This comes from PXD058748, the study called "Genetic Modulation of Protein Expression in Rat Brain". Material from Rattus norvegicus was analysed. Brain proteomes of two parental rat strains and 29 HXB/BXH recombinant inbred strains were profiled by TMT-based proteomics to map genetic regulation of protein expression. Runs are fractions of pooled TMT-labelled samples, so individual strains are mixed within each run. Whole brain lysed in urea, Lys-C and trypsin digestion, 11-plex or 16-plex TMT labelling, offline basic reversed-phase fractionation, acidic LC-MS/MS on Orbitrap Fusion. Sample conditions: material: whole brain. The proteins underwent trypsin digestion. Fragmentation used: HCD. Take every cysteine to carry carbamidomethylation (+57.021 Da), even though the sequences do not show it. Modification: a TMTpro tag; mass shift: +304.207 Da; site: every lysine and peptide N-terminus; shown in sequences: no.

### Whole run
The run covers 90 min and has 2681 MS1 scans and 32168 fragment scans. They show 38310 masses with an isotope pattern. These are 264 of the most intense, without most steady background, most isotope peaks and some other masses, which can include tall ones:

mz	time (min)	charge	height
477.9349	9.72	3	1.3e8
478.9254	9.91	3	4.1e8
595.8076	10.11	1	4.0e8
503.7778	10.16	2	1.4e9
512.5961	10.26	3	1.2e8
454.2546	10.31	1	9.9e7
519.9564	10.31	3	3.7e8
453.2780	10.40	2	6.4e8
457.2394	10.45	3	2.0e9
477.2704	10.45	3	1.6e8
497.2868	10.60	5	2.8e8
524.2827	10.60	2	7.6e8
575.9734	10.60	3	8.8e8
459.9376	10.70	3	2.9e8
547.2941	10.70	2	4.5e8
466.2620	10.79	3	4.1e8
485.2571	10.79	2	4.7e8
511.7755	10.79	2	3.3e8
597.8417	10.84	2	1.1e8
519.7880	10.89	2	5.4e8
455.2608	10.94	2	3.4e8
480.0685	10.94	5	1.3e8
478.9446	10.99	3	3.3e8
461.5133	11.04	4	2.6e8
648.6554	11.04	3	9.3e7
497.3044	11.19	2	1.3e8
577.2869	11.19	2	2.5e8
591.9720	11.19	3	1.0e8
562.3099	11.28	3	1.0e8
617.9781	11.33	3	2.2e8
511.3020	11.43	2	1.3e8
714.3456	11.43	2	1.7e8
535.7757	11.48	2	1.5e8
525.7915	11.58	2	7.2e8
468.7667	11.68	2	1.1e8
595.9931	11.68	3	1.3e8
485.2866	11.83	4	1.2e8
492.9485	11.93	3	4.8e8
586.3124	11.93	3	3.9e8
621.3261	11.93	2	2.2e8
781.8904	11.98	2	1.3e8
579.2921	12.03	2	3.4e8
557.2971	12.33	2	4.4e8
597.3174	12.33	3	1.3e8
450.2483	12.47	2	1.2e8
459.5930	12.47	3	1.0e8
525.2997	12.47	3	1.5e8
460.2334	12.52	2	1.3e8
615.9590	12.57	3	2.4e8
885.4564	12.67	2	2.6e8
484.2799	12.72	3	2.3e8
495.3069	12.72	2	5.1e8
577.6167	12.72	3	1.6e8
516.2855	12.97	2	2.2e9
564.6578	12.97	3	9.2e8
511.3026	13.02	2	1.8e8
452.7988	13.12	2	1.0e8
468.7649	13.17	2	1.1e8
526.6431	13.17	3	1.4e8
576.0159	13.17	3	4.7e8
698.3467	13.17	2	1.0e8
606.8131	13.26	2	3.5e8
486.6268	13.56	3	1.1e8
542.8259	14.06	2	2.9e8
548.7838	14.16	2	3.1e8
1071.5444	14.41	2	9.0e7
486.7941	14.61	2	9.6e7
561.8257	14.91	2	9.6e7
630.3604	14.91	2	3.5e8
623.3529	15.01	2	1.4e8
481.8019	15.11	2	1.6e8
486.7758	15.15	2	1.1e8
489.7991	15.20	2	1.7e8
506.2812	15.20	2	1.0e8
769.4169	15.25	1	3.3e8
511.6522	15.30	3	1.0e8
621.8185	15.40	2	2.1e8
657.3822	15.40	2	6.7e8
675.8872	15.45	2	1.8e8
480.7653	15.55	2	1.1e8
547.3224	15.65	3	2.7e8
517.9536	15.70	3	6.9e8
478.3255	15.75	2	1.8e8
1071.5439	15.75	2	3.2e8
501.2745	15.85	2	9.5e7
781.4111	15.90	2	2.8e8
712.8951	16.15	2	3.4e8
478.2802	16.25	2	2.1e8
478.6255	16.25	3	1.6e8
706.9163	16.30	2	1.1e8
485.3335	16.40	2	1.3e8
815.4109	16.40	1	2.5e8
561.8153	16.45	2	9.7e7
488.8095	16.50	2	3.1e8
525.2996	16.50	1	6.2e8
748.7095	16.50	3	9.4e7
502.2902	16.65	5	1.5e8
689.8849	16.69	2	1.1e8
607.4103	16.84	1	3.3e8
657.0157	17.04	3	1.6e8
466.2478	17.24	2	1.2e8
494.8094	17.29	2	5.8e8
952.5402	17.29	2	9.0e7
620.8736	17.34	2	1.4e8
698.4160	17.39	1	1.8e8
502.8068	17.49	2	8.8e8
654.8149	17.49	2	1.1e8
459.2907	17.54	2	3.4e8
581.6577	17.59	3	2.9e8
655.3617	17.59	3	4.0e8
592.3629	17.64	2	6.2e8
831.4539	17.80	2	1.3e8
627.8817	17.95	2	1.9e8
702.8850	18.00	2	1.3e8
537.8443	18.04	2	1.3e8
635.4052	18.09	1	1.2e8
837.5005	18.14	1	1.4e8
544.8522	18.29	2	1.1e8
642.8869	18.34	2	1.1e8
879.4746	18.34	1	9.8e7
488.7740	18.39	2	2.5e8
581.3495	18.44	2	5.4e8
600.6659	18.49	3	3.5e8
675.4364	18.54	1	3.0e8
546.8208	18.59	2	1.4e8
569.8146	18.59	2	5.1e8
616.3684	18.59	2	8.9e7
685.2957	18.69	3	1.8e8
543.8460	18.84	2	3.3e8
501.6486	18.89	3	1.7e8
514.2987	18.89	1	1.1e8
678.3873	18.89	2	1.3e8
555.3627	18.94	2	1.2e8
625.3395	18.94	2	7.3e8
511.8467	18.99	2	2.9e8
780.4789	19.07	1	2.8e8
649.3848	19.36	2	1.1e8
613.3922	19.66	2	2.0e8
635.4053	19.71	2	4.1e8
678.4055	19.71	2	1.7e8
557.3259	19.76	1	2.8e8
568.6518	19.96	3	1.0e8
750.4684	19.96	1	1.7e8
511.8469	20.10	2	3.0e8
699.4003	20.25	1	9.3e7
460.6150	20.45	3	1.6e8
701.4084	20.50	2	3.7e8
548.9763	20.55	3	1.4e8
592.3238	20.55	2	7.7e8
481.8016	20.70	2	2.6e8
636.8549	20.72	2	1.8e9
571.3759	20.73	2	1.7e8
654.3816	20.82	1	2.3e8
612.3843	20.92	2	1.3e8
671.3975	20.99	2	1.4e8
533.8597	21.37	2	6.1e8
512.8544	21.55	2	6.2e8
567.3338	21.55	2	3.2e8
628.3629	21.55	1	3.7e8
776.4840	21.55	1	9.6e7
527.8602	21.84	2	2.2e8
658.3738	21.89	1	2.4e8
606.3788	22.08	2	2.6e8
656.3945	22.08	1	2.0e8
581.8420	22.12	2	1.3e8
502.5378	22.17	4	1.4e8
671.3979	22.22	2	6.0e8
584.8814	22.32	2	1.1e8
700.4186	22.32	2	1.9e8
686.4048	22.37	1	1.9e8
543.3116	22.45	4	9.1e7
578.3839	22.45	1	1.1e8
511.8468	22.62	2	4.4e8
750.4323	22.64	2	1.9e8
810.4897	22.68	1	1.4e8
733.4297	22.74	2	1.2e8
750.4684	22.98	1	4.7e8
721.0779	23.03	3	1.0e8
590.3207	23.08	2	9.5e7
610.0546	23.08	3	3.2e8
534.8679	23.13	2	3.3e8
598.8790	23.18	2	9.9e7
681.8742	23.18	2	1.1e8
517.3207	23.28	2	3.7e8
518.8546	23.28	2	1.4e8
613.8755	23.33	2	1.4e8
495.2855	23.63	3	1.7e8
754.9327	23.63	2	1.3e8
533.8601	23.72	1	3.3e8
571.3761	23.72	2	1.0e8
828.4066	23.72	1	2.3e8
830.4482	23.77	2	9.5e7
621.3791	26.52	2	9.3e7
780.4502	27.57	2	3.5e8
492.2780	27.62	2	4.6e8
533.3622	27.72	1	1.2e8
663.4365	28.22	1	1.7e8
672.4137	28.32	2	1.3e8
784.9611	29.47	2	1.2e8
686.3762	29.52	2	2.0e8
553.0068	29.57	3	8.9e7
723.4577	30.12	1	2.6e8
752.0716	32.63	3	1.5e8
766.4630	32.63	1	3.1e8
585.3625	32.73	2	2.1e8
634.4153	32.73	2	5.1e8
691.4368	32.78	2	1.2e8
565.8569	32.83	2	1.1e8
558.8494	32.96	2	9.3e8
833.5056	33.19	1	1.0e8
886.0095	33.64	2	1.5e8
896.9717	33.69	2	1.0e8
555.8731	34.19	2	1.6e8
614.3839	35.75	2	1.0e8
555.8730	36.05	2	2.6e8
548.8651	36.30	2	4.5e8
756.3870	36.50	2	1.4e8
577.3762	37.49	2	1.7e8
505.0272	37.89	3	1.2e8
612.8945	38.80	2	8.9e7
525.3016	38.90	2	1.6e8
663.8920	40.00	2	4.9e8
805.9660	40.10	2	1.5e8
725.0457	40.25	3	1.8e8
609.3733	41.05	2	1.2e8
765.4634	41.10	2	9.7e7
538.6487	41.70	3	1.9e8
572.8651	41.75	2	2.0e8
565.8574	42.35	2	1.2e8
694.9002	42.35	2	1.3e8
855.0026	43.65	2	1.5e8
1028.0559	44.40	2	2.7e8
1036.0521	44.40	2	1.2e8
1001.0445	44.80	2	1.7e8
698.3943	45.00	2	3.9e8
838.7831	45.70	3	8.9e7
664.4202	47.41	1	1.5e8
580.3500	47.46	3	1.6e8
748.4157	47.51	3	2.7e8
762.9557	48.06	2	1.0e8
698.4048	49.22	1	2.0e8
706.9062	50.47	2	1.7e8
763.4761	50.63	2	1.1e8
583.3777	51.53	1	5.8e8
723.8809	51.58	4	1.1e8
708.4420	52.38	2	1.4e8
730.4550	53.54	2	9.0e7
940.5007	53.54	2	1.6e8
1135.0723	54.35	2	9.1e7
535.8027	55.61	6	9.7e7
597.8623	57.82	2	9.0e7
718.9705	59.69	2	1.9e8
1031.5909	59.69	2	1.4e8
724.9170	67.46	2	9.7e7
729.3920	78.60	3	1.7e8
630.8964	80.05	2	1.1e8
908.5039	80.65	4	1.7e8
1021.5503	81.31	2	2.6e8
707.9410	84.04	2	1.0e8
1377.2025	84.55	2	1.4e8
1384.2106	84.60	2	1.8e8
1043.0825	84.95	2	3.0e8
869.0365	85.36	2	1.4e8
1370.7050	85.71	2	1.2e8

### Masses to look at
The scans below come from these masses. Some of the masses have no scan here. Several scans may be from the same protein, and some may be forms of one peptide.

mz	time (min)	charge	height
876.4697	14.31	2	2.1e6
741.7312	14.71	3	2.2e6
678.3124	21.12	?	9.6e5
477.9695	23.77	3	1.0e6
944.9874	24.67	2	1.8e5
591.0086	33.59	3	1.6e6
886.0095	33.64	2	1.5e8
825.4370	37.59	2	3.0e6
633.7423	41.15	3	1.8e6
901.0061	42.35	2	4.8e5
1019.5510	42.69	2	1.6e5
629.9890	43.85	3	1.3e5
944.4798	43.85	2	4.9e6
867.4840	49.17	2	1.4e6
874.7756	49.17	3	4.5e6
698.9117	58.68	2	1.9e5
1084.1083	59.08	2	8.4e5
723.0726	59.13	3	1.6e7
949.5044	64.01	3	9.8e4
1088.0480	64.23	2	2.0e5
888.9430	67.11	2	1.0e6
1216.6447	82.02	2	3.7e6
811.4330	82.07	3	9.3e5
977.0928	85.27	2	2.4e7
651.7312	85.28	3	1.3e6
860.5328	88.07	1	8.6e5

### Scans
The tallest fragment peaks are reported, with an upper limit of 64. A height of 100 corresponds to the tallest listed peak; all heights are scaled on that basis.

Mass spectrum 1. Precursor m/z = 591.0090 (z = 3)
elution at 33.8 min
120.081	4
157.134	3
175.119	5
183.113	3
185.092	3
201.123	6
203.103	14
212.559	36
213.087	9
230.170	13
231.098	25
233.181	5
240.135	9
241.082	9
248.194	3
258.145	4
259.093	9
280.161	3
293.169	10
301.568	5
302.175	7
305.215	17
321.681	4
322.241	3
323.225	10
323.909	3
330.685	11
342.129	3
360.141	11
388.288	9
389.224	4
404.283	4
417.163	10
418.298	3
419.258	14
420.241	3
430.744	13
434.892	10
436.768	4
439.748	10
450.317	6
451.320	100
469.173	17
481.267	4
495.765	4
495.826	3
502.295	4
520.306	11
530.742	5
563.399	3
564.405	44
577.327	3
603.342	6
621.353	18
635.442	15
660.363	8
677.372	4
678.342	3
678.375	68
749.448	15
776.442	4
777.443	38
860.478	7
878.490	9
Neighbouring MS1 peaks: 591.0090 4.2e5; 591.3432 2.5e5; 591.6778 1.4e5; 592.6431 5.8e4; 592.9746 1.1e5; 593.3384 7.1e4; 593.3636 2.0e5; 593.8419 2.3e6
Peaks accounted for:
y1 +K: 451.32
y2 +L: 564.41
y3 +A: 635.44
b1 +N: 419.26
b2 +T: 520.31
b3 +T: 621.35
b4 +G: 678.38
b5 +V: 777.44
b6 +T: 878.49
b2-H2O: 502.30
b3-H2O: 603.34
b4-H2O: 660.36
b6-H2O: 860.48
a5: 749.45
internal-VT-H2O: 183.11
internal-TT-H2O: 185.09
internal-VT: 201.12
internal-TT: 203.10
internal-TE-H2O: 213.09
internal-TE: 231.10
internal-TGV-H2O: 240.14
internal-EE-H2O: 241.08
internal-TGV: 258.15
internal-EE: 259.09
internal-TEE-H2O: 342.13
internal-TEE: 360.14
tag ion: 305.22
Shortlist:
#1 NTTGVTEEALK [99%]

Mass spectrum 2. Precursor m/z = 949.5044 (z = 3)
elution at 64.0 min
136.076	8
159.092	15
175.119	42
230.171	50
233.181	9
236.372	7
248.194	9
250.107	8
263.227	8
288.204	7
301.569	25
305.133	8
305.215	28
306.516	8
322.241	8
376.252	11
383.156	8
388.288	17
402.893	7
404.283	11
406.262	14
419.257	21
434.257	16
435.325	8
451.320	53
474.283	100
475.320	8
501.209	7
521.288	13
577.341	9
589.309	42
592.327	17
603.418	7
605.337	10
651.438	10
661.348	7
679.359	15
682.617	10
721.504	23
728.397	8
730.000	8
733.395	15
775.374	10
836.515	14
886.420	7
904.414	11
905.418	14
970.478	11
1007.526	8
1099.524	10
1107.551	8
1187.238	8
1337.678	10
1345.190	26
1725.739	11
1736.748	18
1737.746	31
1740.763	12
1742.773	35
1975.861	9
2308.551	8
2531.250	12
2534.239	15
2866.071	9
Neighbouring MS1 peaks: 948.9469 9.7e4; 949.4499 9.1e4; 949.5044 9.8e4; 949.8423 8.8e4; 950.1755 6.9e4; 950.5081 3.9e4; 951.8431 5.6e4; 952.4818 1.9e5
Peaks accounted for:
y1 +K: 451.32
y3 +SL: 651.44
y5 +GQ: 836.52
b1 +E: 434.26
b2 +S: 521.29
b3 +A: 592.33
b4 +S: 679.36
b6 +YQ: 970.48
b7 +E: 1099.52
y6-H2O++: 474.28
b4-H2O: 661.35
a1: 406.26
imm Y: 136.08
tag ion: 305.22
Shortlist:
#1 ESASYQEALARLEEEGQSLK [90%]

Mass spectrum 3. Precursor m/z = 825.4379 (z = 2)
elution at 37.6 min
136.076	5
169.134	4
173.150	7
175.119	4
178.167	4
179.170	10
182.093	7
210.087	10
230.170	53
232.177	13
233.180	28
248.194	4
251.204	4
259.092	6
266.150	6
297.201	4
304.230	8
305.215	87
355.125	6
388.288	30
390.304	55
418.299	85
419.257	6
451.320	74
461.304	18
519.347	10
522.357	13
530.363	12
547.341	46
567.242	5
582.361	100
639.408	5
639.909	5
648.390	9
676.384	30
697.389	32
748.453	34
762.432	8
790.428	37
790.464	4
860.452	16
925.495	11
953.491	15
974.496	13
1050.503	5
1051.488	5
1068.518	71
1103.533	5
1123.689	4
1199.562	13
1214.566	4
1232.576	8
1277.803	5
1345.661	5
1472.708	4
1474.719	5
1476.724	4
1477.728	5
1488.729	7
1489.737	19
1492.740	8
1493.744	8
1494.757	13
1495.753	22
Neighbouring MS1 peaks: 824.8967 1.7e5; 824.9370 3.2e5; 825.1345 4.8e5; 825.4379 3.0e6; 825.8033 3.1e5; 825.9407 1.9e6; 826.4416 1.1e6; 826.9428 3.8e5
Peaks accounted for:
y1 +K: 451.32
y2 +M: 582.36
y3 +D: 697.39
y4 +Y: 860.45
y5 +N: 974.50
y6 +E: 1103.53
y7 +E: 1232.58
b1 +L: 418.30
b2 +E: 547.34
b3 +E: 676.38
b4 +N: 790.43
b5 +Y: 953.49
b6 +D: 1068.52
b7 +M: 1199.56
y7-H2O: 1214.57
b6-H2O: 1050.50
b6-NH3: 1051.49
a1: 390.30
a2: 519.35
a3: 648.39
a4: 762.43
a5: 925.50
internal-EE: 259.09
imm Y: 136.08
tag ion: 305.22
Shortlist:
#1 LEENYDMK [99%]

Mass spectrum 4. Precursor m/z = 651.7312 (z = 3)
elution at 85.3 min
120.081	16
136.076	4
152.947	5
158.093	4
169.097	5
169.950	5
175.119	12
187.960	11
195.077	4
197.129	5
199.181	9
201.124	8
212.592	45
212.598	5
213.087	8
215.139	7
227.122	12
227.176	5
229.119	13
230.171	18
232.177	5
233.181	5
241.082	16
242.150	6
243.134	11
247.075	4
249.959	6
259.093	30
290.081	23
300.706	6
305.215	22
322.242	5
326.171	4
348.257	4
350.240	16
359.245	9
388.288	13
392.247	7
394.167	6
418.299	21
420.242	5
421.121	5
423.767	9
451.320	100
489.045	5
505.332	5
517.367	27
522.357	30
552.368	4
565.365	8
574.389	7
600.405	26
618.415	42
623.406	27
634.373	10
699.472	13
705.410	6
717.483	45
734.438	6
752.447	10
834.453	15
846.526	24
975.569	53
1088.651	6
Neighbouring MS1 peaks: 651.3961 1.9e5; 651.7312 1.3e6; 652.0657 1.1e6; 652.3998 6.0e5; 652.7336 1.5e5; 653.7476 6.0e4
Peaks accounted for:
y1 +K: 451.32
y2 +A: 522.36
y3 +T: 623.41
y4 +E: 752.45
b1 +L: 418.30
b2 +V: 517.37
b3 +T: 618.42
b4 +V: 717.48
b5 +E: 846.53
b6 +E: 975.57
b7 +L: 1088.65
y2-NH3: 505.33
y4-H2O: 734.44
b3-H2O: 600.41
b4-H2O: 699.47
internal-LL-CO: 199.18
internal-VT: 201.12
internal-EL-CO: 215.14
internal-LL: 227.18
internal-VE: 229.12
internal-EE-H2O: 241.08
internal-EL: 243.13
internal-EE: 259.09
tag ion: 305.22
Shortlist:
#1 LVTVEELLETAK [99%]

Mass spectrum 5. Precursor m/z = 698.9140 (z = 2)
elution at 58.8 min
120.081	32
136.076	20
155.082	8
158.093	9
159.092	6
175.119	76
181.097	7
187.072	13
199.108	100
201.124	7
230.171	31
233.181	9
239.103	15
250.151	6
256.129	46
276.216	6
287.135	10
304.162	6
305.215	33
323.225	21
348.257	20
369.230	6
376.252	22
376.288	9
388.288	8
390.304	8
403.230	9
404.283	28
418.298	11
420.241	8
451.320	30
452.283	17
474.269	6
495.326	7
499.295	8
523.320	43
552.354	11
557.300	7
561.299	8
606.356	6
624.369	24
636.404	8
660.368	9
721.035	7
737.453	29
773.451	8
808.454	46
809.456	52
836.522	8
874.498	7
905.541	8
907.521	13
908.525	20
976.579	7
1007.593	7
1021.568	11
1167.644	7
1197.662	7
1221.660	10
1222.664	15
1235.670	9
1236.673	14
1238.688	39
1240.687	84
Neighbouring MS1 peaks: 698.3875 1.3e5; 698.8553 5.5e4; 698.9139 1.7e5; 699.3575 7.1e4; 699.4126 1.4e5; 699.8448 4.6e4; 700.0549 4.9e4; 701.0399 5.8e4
Peaks accounted for:
y1 +R: 175.12
y2 +E: 304.16
y3 +V: 403.23
y4 +A: 474.27
y5 +S: 561.30
y6 +V: 660.37
y7 +L: 773.45
y8 +T: 874.50
y9 +F: 1021.57
b1 +A: 376.25
b2 +F: 523.32
b3 +T: 624.37
b4 +L: 737.45
b5 +V: 836.52
y1-NH3: 158.09
y2-NH3: 287.14
b3-H2O: 606.36
b6-H2O: 905.54
b7-H2O: 976.58
a1: 348.26
a2: 495.33
imm F: 120.08
tag ion: 305.22
Shortlist:
#1 AFTLVSAVER [90%]

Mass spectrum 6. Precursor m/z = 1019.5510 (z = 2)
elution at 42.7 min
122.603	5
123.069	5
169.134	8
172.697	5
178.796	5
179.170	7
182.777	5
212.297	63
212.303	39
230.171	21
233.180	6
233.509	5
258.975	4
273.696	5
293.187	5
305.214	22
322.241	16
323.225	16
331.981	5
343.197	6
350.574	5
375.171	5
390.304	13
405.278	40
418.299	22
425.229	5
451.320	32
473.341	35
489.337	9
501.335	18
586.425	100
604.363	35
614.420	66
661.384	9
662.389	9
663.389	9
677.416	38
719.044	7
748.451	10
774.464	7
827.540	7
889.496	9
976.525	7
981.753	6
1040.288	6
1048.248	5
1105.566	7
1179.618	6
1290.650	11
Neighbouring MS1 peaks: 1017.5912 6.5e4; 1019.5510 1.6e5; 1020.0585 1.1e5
Peaks accounted for:
y1 +K: 451.32
y3 +PE: 677.42
y4 +A: 748.45
b1 +L: 418.30
b2 +A: 489.34
b3 +D: 604.36
b5 +LG: 774.46
b6 +D: 889.50
b7 +S: 976.53
b8 +E: 1105.57
b10 +GQ: 1290.65
a1: 390.30
tag ion: 305.21
Shortlist:
#1 LADLGDSEGQAPEK [99%]

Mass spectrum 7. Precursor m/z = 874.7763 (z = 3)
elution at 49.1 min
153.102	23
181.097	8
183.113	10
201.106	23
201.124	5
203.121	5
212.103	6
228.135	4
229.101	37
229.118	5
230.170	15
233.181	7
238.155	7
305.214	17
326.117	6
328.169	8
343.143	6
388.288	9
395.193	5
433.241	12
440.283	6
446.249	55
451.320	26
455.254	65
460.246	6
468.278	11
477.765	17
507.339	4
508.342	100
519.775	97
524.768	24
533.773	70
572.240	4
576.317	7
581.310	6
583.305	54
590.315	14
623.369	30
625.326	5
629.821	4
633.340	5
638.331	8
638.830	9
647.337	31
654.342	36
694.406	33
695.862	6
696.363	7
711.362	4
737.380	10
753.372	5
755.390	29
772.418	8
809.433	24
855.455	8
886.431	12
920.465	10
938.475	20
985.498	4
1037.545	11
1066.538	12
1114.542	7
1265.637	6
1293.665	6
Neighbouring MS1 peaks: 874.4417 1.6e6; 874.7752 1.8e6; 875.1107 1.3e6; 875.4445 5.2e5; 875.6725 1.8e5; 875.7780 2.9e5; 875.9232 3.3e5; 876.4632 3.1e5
Peaks accounted for:
y1 +K: 451.32
y2 +G: 508.34
y3 +D: 623.37
y4 +A: 694.41
y5 +D: 809.43
y6 +E: 938.48
y7 +V: 1037.55
b1 +Y: 468.28
b2 +D: 583.31
b3 +A: 654.34
b4 +T: 755.39
b5 +M: 886.43
b6 +V: 985.50
b7 +E: 1114.54
y6-H2O: 920.47
b4-H2O: 737.38
a1: 440.28
tag ion: 305.21
Shortlist:
#1 YDATMVEINPM(ox)VEDADGK [90%]

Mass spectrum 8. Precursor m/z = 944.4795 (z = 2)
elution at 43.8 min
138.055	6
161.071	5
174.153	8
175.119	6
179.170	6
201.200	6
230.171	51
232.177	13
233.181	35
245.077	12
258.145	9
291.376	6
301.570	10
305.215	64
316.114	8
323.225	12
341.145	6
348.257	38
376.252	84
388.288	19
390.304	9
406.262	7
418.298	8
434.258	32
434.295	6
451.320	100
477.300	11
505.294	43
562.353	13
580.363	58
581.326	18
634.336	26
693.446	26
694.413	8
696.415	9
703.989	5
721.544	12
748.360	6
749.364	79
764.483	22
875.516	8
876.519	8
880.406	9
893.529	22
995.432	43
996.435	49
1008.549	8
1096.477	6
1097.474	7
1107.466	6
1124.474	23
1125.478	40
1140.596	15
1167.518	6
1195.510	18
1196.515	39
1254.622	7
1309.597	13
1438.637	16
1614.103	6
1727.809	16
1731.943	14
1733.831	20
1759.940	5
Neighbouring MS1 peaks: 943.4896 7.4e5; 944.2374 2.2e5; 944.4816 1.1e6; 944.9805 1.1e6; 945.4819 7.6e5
Peaks accounted for:
y1 +K: 451.32
y2 +E: 580.36
y3 +L: 693.45
y4 +A: 764.48
y5 +E: 893.53
y6 +D: 1008.55
y8 +DM: 1254.62
b1 +A: 376.25
b2 +E: 505.29
b3 +E: 634.34
b4 +D: 749.36
b5 +M: 880.41
b6 +D: 995.43
b7 +E: 1124.47
b8 +A: 1195.51
y1-NH3: 434.30
y2-H2O: 562.35
y5-H2O: 875.52
a1: 348.26
a2: 477.30
a7: 1096.48
a8: 1167.52
internal-ED: 245.08
internal-DEA: 316.11
tag ion: 305.22
y5-H2O M+1: 876.52
b6 M+1: 996.44
a7 M+1: 1097.47
Shortlist:
#1 AEEDMDEALEK [99%]

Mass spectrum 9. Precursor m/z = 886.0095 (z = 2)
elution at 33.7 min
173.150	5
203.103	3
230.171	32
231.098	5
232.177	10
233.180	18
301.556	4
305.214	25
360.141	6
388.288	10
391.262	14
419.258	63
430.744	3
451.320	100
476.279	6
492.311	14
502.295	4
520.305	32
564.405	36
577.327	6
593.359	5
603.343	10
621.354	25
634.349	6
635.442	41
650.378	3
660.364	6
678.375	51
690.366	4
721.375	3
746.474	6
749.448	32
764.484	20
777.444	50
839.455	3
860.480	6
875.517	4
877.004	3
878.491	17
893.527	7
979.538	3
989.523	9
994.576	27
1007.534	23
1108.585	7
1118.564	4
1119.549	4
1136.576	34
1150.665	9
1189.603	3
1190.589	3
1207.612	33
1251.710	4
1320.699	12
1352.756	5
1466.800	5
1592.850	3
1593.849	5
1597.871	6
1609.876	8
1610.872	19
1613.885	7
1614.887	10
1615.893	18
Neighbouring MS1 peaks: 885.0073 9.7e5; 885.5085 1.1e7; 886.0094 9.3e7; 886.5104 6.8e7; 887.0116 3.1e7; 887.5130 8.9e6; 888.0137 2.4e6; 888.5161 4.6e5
Same neutral mass as scan 1, at another charge and at about the same time. The peaks in common include that scan's b2, b3, b4, b5, b6, y1, y2 and y3.
Peaks accounted for:
y1 +K: 451.32
y2 +L: 564.41
y3 +A: 635.44
y4 +E: 764.48
y5 +E: 893.53
y6 +T: 994.58
y8 +GV: 1150.67
y9 +T: 1251.71
y10 +T: 1352.76
b1 +N: 419.26
b2 +T: 520.31
b3 +T: 621.35
b4 +G: 678.38
b5 +V: 777.44
b6 +T: 878.49
b7 +E: 1007.53
b8 +E: 1136.58
b9 +A: 1207.61
b10 +L: 1320.70
y4-H2O: 746.47
y5-H2O: 875.52
b2-H2O: 502.30
b3-H2O: 603.34
b4-H2O: 660.36
b6-H2O: 860.48
b7-H2O: 989.52
b8-H2O: 1118.56
b8-NH3: 1119.55
b9-H2O: 1189.60
b9-NH3: 1190.59
a1: 391.26
a2: 492.31
a3: 593.36
a4: 650.38
a5: 749.45
a7: 979.54
a8: 1108.59
parent-H2O++: 877.00
internal-TT: 203.10
internal-TE: 231.10
internal-TEE: 360.14
tag ion: 305.21
Shortlist:
#1 NTTGVTEEALK [99%]

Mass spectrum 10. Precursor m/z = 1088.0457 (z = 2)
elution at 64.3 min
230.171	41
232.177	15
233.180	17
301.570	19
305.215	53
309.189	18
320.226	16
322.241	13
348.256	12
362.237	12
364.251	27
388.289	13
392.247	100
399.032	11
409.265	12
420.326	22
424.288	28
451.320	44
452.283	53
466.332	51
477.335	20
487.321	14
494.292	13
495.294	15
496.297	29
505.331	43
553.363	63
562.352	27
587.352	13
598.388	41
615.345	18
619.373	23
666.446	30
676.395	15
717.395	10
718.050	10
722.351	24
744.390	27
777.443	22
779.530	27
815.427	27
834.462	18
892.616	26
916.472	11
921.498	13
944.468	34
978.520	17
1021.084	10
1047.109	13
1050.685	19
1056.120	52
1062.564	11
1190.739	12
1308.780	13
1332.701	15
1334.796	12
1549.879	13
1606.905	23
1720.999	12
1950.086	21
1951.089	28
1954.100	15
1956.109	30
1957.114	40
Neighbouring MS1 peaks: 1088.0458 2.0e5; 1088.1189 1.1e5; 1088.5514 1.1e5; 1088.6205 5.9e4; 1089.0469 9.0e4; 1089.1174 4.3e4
Peaks accounted for:
y1 +K: 451.32
y2 +F: 598.39
b1 +F: 452.28
b2 +Y: 615.35
b3 +E: 744.39
b4 +A: 815.43
b5 +E: 944.47
a1: 424.29
a2: 587.35
a5: 916.47
tag ion: 305.22
Shortlist:
#1 FYEAEM(ox)EELDFK [99%]

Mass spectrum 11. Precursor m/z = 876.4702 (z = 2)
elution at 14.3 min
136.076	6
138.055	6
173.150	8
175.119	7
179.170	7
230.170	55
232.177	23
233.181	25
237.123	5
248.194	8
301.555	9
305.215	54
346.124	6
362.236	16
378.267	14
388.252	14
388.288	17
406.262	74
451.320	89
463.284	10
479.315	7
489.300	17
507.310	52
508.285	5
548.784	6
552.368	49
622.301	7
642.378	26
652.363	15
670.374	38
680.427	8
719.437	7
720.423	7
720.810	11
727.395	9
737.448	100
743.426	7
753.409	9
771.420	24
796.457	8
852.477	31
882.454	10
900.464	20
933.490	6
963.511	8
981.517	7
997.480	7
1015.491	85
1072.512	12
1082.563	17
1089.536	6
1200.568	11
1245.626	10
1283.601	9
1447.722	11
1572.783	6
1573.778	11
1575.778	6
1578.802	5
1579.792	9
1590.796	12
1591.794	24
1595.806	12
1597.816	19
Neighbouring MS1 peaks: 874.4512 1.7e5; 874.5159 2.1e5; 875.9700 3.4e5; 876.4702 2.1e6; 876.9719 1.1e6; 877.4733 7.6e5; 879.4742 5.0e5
Peaks accounted for:
y1 +K: 451.32
y2 +T: 552.37
y3 +Q: 680.43
y4 +G: 737.45
y5 +D: 852.48
y6 +E: 981.52
y7 +T: 1082.56
y8 +Y: 1245.63
b1 +T: 406.26
b2 +T: 507.31
b3 +Y: 670.37
b4 +T: 771.42
b5 +E: 900.46
b6 +D: 1015.49
b7 +G: 1072.51
b8 +Q: 1200.57
y4-H2O: 719.44
y4-NH3: 720.42
y6-H2O: 963.51
b2-H2O: 489.30
b3-H2O: 652.36
b4-H2O: 753.41
b5-H2O: 882.45
b6-H2O: 997.48
b9-H2O: 1283.60
a1: 378.27
a2: 479.32
a3: 642.38
a4: 743.43
internal-TED: 346.12
imm Y: 136.08
tag ion: 305.22
Shortlist:
#1 TTYTEDGQTK [99%]

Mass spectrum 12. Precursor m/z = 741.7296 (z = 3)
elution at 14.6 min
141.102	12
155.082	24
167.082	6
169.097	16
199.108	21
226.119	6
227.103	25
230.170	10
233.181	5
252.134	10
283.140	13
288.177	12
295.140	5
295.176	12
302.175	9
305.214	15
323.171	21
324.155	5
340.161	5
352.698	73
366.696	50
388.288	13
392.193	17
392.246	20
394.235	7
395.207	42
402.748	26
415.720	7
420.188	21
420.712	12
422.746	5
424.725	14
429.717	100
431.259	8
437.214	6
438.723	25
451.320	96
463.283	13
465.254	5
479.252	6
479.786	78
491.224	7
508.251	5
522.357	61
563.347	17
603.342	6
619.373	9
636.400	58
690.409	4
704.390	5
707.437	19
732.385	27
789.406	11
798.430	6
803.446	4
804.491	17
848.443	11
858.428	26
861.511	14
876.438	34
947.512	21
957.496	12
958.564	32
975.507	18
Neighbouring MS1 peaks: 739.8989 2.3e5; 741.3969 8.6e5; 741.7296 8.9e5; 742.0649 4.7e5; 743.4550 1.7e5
Peaks accounted for:
y1 +K: 451.32
y2 +A: 522.36
y3 +N: 636.40
y4 +A: 707.44
y5 +P: 804.49
y5++: 402.75
y6 +G: 861.51
y6++: 431.26
y7 +P: 958.56
y7++: 479.79
b1 +S: 392.25
b2 +A: 463.28
y3-NH3: 619.37
y4-NH3: 690.41
y5-NH3++: 394.24
y6-NH3++: 422.75
b4-CH4SO: 603.34
b5-CH4SO: 732.39
b6-CH4SO: 789.41
b7-CH4SO: 876.44
b8-CH4SO: 975.51
internal-GPA: 226.12
internal-PGP: 252.13
internal-PAN: 283.14
internal-PGPA: 323.17
internal-PEP: 324.16
internal-GPAN: 340.16
internal-PGPAN: 437.21
internal-PGPANA: 508.25
tag ion: 305.21
Shortlist:
#1 SAM(ox)GEGSVPEPGPANAK [90%]

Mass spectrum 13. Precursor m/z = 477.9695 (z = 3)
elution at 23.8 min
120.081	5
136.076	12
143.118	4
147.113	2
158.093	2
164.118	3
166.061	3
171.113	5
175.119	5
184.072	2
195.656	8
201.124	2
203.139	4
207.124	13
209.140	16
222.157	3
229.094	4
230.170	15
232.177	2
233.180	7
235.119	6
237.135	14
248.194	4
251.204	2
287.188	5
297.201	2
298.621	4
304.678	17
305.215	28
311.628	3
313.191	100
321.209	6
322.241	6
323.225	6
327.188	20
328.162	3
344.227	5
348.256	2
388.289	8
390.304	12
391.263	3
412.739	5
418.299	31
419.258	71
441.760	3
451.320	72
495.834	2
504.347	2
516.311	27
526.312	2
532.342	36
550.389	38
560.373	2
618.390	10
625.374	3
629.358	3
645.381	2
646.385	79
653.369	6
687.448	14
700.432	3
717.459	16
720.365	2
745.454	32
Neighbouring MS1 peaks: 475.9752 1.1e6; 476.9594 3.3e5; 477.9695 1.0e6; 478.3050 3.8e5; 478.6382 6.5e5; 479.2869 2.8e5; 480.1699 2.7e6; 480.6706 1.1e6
Peaks accounted for:
y1 +K: 451.32
y2 +V: 550.39
y3 +H: 687.45
y3++: 344.23
b1 +I: 418.30
b2 +N: 532.34
b3 +N: 646.39
b4 +V: 745.45
b5++ +H: 441.76
b3-NH3: 629.36
a1: 390.30
a2: 504.35
a3: 618.39
a4: 717.46
internal-VH-CO: 209.14
internal-NN: 229.09
internal-VH: 237.14
internal-NNV: 328.16
tag ion: 305.22
Shortlist:
#1 INNVHVK [99%]

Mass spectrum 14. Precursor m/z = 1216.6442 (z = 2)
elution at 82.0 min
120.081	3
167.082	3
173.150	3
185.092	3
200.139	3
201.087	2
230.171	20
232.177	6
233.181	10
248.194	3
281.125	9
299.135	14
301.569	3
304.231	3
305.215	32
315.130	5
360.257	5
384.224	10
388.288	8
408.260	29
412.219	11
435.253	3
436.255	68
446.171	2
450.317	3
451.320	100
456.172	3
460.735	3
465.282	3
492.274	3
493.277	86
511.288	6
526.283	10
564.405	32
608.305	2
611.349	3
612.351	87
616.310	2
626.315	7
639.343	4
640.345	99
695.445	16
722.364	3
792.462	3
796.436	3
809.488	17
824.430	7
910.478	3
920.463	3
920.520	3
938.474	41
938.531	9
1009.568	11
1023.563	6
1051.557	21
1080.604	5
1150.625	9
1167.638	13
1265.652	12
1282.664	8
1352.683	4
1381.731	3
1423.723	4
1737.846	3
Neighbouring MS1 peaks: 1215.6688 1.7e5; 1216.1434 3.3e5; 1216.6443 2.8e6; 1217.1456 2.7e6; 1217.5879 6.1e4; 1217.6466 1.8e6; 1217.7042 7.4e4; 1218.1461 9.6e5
Peaks accounted for:
y1 +K: 451.32
y2 +I: 564.41
y3 +M: 695.45
y4 +N: 809.49
y5 +E: 938.53
y6 +A: 1009.57
y7 +A: 1080.60
y8 +S: 1167.64
y9 +D: 1282.66
y10 +V: 1381.73
b1 +M: 436.26
b2 +G: 493.28
b3 +F: 640.35
b5 +PS: 824.43
b6 +N: 938.47
b7 +I: 1051.56
b8 +V: 1150.63
b9 +D: 1265.65
b10 +S: 1352.68
b11 +A: 1423.72
b14 +AEN: 1737.85
y4-NH3: 792.46
y5-H2O: 920.52
b6-H2O: 920.46
a1: 408.26
a2: 465.28
a3: 612.35
a5: 796.44
a6: 910.48
a7: 1023.56
internal-PS-H2O: 167.08
internal-PS: 185.09
internal-AE: 201.09
internal-PSN-H2O: 281.13
internal-PSN: 299.14
internal-AEN: 315.13
internal-PSNI: 412.22
internal-AENM: 446.17
internal-PSNIV: 511.29
internal-PSNIVD: 626.32
imm F: 120.08
tag ion: 305.22
Shortlist:
#1 MGFPSNIVDSAAENMIK [99%]

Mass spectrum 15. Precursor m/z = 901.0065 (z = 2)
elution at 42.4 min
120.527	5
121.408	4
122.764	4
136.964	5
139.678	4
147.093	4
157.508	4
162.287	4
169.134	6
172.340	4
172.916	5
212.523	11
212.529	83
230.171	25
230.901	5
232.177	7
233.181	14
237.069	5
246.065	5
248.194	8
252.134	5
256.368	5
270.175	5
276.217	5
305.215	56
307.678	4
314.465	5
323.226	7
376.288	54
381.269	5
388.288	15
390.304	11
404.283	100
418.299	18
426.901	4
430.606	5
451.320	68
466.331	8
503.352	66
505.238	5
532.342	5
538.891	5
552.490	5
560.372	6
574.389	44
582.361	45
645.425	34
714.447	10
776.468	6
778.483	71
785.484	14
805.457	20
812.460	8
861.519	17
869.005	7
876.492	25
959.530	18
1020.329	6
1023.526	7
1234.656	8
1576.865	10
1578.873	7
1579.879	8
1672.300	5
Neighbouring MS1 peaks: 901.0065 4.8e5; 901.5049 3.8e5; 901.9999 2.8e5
Peaks accounted for:
y1 +K: 451.32
y2 +M: 582.36
y4 +PV: 778.48
b1 +V: 404.28
b2 +V: 503.35
b3 +A: 574.39
b4 +A: 645.43
b5 +C: 805.46
b6 +A: 876.49
b7 +M(ox): 1023.53
y5-CH4SO: 861.52
y9-CH4SO: 1234.66
b7-CH4SO: 959.53
a1: 376.29
parent-CH4SO++: 869.01
tag ion: 305.22
Shortlist:
#1 VVAACAM(ox)PVMK [99%]

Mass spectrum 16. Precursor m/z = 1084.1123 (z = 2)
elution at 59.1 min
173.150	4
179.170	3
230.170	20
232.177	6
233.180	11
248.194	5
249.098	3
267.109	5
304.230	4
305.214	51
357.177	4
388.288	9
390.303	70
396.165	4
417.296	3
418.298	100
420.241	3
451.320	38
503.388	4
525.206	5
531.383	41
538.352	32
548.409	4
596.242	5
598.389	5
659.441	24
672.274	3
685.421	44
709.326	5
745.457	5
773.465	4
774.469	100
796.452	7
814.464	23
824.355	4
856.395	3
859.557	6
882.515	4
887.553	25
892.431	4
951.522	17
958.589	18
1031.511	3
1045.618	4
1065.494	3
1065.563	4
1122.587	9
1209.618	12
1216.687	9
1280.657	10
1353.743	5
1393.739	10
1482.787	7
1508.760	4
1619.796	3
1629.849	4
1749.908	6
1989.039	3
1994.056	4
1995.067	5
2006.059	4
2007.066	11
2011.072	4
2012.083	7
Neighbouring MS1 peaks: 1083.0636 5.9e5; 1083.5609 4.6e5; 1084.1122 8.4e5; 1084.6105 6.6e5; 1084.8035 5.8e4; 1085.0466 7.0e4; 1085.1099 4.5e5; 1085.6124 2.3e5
Peaks accounted for:
y1 +K: 451.32
y2 +S: 538.35
y3 +F: 685.42
y4 +E: 814.46
y5 +H: 951.52
y6 +N: 1065.56
y7 +G: 1122.59
y8 +S: 1209.62
y9 +A: 1280.66
y10 +I: 1393.74
y11 +D: 1508.76
y13 +LQ: 1749.91
b1 +I: 418.30
b2 +L: 531.38
b3 +Q: 659.44
b4 +D: 774.47
b5 +I: 887.55
b6 +A: 958.59
b7 +S: 1045.62
b9 +GN: 1216.69
b10 +H: 1353.74
b11 +E: 1482.79
b12 +F: 1629.85
y4-H2O: 796.45
y12-NH3: 1619.80
a1: 390.30
a2: 503.39
a5: 859.56
internal-HE-H2O: 249.10
internal-HE: 267.11
internal-LQD: 357.18
internal-SGNH: 396.17
tag ion: 305.21
Shortlist:
#1 ILQDIASGNHEFSK [90%]

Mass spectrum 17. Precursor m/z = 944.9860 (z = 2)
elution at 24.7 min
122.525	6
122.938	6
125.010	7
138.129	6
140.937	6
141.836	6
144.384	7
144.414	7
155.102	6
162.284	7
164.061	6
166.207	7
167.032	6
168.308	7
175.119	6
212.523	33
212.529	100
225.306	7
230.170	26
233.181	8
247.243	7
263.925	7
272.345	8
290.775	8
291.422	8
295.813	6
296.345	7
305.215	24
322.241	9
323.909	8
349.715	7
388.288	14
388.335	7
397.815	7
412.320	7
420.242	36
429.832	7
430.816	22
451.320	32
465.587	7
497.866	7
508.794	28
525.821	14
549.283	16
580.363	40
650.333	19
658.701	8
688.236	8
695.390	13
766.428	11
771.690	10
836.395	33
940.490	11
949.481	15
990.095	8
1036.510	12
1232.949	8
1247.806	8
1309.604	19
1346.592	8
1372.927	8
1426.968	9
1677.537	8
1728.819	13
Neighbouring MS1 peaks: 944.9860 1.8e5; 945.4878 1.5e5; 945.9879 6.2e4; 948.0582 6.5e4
Peaks accounted for:
y1 +K: 451.32
y2 +E: 580.36
y3 +D: 695.39
y4 +A: 766.43
y6 +SS: 940.49
b1 +D: 420.24
b2 +E: 549.28
b3 +T: 650.33
b5 +GE: 836.40
b6 +L: 949.48
b7 +S: 1036.51
b10 +SAD: 1309.60
tag ion: 305.22
Shortlist:
#1 DETGELSSADEK [99%]

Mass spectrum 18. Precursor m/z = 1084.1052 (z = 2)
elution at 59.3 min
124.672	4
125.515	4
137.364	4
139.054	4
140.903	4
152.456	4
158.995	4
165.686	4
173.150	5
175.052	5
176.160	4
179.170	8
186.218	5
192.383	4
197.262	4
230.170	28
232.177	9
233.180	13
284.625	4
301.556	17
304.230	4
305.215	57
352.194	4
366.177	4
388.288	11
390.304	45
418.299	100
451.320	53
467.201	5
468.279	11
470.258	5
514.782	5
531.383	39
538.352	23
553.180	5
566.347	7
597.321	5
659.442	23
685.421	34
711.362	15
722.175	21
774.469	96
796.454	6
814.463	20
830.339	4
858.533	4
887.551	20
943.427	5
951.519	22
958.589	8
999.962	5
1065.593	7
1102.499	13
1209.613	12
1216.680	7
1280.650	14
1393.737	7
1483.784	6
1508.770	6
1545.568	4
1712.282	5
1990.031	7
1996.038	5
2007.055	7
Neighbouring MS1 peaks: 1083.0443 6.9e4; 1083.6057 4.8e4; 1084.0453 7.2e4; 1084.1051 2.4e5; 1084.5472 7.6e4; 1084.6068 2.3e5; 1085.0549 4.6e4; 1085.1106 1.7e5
Same precursor as scan 16 and at about the same time. Recurring here: that scan's y2, y3, y4, y5, y8, y9, y10 and y11.
Peaks accounted for:
y1 +K: 451.32
y2 +S: 538.35
y3 +F: 685.42
y4 +E: 814.46
y5 +H: 951.52
y8 +SGN: 1209.61
y9 +A: 1280.65
y10 +I: 1393.74
y11 +D: 1508.77
b1 +I: 418.30
b2 +L: 531.38
b3 +Q: 659.44
b4 +D: 774.47
b5 +I: 887.55
b6 +A: 958.59
b9 +SGN: 1216.68
y4-H2O: 796.45
a1: 390.30
internal-LQDI: 470.26
tag ion: 305.22
Shortlist:
#1 ILQDIASGNHEFSK [99%]

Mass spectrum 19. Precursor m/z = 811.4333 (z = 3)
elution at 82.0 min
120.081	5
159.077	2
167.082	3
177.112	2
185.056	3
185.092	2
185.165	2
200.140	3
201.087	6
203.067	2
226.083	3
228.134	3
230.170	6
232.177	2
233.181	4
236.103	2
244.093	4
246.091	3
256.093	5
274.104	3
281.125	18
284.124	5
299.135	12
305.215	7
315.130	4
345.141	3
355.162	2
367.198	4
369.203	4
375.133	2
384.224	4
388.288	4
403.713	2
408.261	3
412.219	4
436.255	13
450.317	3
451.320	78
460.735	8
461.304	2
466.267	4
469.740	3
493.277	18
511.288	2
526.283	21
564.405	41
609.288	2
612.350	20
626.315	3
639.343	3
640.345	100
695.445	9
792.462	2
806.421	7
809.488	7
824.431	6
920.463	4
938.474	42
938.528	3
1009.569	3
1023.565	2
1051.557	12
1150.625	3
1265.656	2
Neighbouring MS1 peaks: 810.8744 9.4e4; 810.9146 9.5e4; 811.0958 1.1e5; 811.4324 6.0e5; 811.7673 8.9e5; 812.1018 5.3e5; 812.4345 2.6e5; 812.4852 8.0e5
The same neutral mass as scan 14, in a different charge state and at about the same time. Shared peaks include scan 14's b8, b9, y1, y2, y3, y4, y5 and y6.
Peaks accounted for:
y1 +K: 451.32
y2 +I: 564.41
y3 +M: 695.45
y4 +N: 809.49
y5 +E: 938.53
y6 +A: 1009.57
b1 +M: 436.26
b2 +G: 493.28
b3 +F: 640.35
b5 +PS: 824.43
b6 +N: 938.47
b7 +I: 1051.56
b8 +V: 1150.63
b9 +D: 1265.66
y4-NH3: 792.46
b5-H2O: 806.42
b6-H2O: 920.46
a1: 408.26
a3: 612.35
a7: 1023.57
internal-SA: 159.08
internal-PS-H2O: 167.08
internal-DS-H2O: 185.06
internal-PS: 185.09
internal-NI-CO: 200.14
internal-AE: 201.09
internal-DS: 203.07
internal-EN-H2O: 226.08
internal-NI: 228.13
internal-EN: 244.09
internal-NM: 246.09
internal-DSA-H2O: 256.09
internal-DSA: 274.10
internal-PSN-H2O: 281.13
internal-PSN: 299.14
internal-AEN: 315.13
internal-DSAA: 345.14
internal-ENM: 375.13
internal-PSNI: 412.22
internal-PSNIV: 511.29
internal-PSNIVD: 626.32
imm F: 120.08
tag ion: 305.22
Shortlist:
#1 MGFPSNIVDSAAENMIK [99%]

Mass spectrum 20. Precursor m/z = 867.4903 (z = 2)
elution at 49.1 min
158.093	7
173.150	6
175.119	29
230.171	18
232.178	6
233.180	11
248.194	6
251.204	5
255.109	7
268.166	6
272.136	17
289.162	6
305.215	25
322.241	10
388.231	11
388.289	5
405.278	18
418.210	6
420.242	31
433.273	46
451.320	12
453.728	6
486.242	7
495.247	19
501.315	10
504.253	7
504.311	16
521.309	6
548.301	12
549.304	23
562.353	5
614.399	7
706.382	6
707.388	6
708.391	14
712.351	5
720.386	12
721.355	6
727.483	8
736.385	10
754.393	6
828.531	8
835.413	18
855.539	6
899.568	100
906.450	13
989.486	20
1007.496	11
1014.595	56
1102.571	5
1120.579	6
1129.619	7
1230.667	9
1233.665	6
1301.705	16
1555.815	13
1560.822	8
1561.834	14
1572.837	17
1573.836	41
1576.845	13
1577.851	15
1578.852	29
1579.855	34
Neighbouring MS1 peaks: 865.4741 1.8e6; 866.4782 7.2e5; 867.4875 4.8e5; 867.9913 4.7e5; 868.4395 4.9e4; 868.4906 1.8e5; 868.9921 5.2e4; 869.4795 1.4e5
Peaks accounted for:
y1 +R: 175.12
y2 +N: 289.16
y3 +V: 388.23
y4 +I: 501.32
y5 +L: 614.40
y6 +L: 727.48
y7 +T: 828.53
y8 +A: 899.57
y9 +D: 1014.60
y10 +D: 1129.62
y11 +T: 1230.67
y12 +A: 1301.71
b1 +Q: 433.27
b2 +A: 504.31
b4 +TD: 720.39
b5 +D: 835.41
b6 +A: 906.45
b7 +T: 1007.50
b8 +L: 1120.58
b9 +L: 1233.67
y1-NH3: 158.09
y2-NH3: 272.14
b7-H2O: 989.49
b8-H2O: 1102.57
a1: 405.28
tag ion: 305.22
Shortlist:
#1 QATDDATLLIVNR [99%]

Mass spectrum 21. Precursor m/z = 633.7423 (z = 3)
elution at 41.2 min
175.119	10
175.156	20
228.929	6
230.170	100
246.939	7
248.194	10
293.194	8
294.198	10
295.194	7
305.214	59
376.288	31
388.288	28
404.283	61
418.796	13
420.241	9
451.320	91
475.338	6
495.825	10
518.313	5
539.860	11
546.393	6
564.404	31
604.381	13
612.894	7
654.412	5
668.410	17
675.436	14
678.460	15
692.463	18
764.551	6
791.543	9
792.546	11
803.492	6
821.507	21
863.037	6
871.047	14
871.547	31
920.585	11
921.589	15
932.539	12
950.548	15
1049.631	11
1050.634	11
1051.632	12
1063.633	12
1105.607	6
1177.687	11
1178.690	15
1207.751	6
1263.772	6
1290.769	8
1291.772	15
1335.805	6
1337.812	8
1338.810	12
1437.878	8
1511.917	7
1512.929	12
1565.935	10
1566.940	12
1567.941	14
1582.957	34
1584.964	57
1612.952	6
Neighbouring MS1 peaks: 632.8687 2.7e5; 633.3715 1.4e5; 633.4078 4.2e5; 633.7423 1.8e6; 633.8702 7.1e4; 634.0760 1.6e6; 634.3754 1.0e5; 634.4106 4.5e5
Peaks accounted for:
y1 +K: 451.32
y2 +L: 564.40
y3 +Q: 692.46
y4 +E: 821.51
y5 +E: 950.55
y6 +L: 1063.63
b1 +V: 404.28
b2++ +K: 418.80
b3++ +L: 475.34
b4++ +E: 539.86
b5 +E: 1207.75
b5++: 604.38
b6 +Q: 1335.81
b6++: 668.41
y2-H2O: 546.39
y3-NH3: 675.44
y4-H2O: 803.49
y5-H2O: 932.54
a1: 376.29
tag ion: 305.21
Shortlist:
#1 VKLEEQLK [99%]

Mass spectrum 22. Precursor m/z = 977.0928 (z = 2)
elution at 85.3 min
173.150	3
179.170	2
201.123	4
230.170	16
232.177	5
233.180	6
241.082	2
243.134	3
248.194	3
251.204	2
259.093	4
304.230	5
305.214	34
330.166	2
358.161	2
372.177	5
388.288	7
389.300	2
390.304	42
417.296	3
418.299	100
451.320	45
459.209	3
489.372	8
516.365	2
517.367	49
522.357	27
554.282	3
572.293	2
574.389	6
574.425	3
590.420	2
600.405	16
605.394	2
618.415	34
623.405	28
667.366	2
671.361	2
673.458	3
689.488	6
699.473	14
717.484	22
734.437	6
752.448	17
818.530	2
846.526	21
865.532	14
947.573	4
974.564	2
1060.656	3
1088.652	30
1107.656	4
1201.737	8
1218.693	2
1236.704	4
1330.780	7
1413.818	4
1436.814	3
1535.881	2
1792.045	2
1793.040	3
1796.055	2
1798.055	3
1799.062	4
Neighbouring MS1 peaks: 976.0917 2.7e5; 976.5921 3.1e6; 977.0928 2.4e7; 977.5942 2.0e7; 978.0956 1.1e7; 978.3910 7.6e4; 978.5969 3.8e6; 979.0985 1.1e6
The same neutral mass as scan 4, in a different charge state and at about the same time. The peaks in common include that scan's b3, b4, b5, b7, y1, y2, y3 and y4.
Peaks accounted for:
y1 +K: 451.32
y2 +A: 522.36
y3 +T: 623.41
y4 +E: 752.45
y5 +L: 865.53
y7 +EL: 1107.66
y8 +E: 1236.70
y10 +TV: 1436.81
y11 +V: 1535.88
b1 +L: 418.30
b2 +V: 517.37
b3 +T: 618.42
b4 +V: 717.48
b5 +E: 846.53
b7 +EL: 1088.65
b8 +L: 1201.74
b9 +E: 1330.78
y3-H2O: 605.39
y4-H2O: 734.44
y8-H2O: 1218.69
b3-H2O: 600.41
b4-H2O: 699.47
b10-H2O: 1413.82
a1: 390.30
a2: 489.37
a3: 590.42
a4: 689.49
a5: 818.53
a7: 1060.66
internal-VT: 201.12
internal-EE-H2O: 241.08
internal-EL: 243.13
internal-EE: 259.09
internal-TVE: 330.17
internal-VEE: 358.16
internal-EEL: 372.18
internal-TVEE: 459.21
tag ion: 305.21
Shortlist:
#1 LVTVEELLETAK [99%]

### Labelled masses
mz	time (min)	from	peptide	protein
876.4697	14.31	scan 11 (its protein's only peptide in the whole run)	TTYTEDGQTK	Enpep (rests on one peptide)
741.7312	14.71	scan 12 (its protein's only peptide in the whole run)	SAM(ox)GEGSVPEPGPANAK	Apbb1 (rests on one peptide)
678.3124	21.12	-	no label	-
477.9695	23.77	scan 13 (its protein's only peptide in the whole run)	INNVHVK	Foxred1 (rests on one peptide)
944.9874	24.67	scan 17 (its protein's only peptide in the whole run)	DETGELSSADEK	Upf1 (rests on one peptide)
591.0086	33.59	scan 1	NTTGVTEEALK	Sptan1
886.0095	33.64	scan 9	NTTGVTEEALK	Sptan1
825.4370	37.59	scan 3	LEENYDMK	Serpinb6a
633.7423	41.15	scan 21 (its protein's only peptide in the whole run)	VKLEEQLK	Grpel1 (rests on one peptide)
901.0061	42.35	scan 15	VVAACAM(ox)PVMK	Ndufs1
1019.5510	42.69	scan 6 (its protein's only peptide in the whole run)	LADLGDSEGQAPEK	Gpkow (rests on one peptide)
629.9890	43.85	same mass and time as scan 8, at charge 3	AEEDMDEALEK	Map1b
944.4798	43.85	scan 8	AEEDMDEALEK	Map1b
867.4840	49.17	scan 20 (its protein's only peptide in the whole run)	QATDDATLLIVNR	Rnf40 (rests on one peptide)
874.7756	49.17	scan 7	YDATMVEINPM(ox)VEDADGK	Sucla2
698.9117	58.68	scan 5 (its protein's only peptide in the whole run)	AFTLVSAVER	Tgfbrap1 (rests on one peptide)
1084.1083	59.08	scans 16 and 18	ILQDIASGNHEFSK	Ndufs1
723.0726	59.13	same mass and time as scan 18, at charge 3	ILQDIASGNHEFSK	Ndufs1
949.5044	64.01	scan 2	ESASYQEALARLEEEGQSLK	Gfap
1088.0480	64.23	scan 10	FYEAEM(ox)EELDFK	Serpinb6a
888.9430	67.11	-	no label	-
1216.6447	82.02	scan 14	MGFPSNIVDSAAENMIK	Sucla2
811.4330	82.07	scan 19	MGFPSNIVDSAAENMIK	Sucla2
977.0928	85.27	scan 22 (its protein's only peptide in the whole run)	LVTVEELLETAK	Tcp11l1 (rests on one peptide)
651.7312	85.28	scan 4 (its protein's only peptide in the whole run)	LVTVEELLETAK	Tcp11l1 (rests on one peptide)
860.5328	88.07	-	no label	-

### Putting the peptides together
- Scans 3 and 10: 2 peptides of Serpin B6 (Serpinb6a, A0ABK0LM84). These scans cover residues 179-190 and 342-349 of its 443 residues.
- Scans 7, 14 and 19: 2 peptides of Succinate--CoA ligase [ADP-forming] subunit beta, mitochondrial (Sucla2, A0A8I6A1U8). These scans cover residues 228-244 and 252-269 of its 451 residues.
- Scans 15, 16 and 18: 2 peptides of NADH-ubiquinone oxidoreductase 75 kDa subunit, mitochondrial (Ndufs1, Q66HF1). These scans cover residues 88-98 and 451-464 of its 727 residues.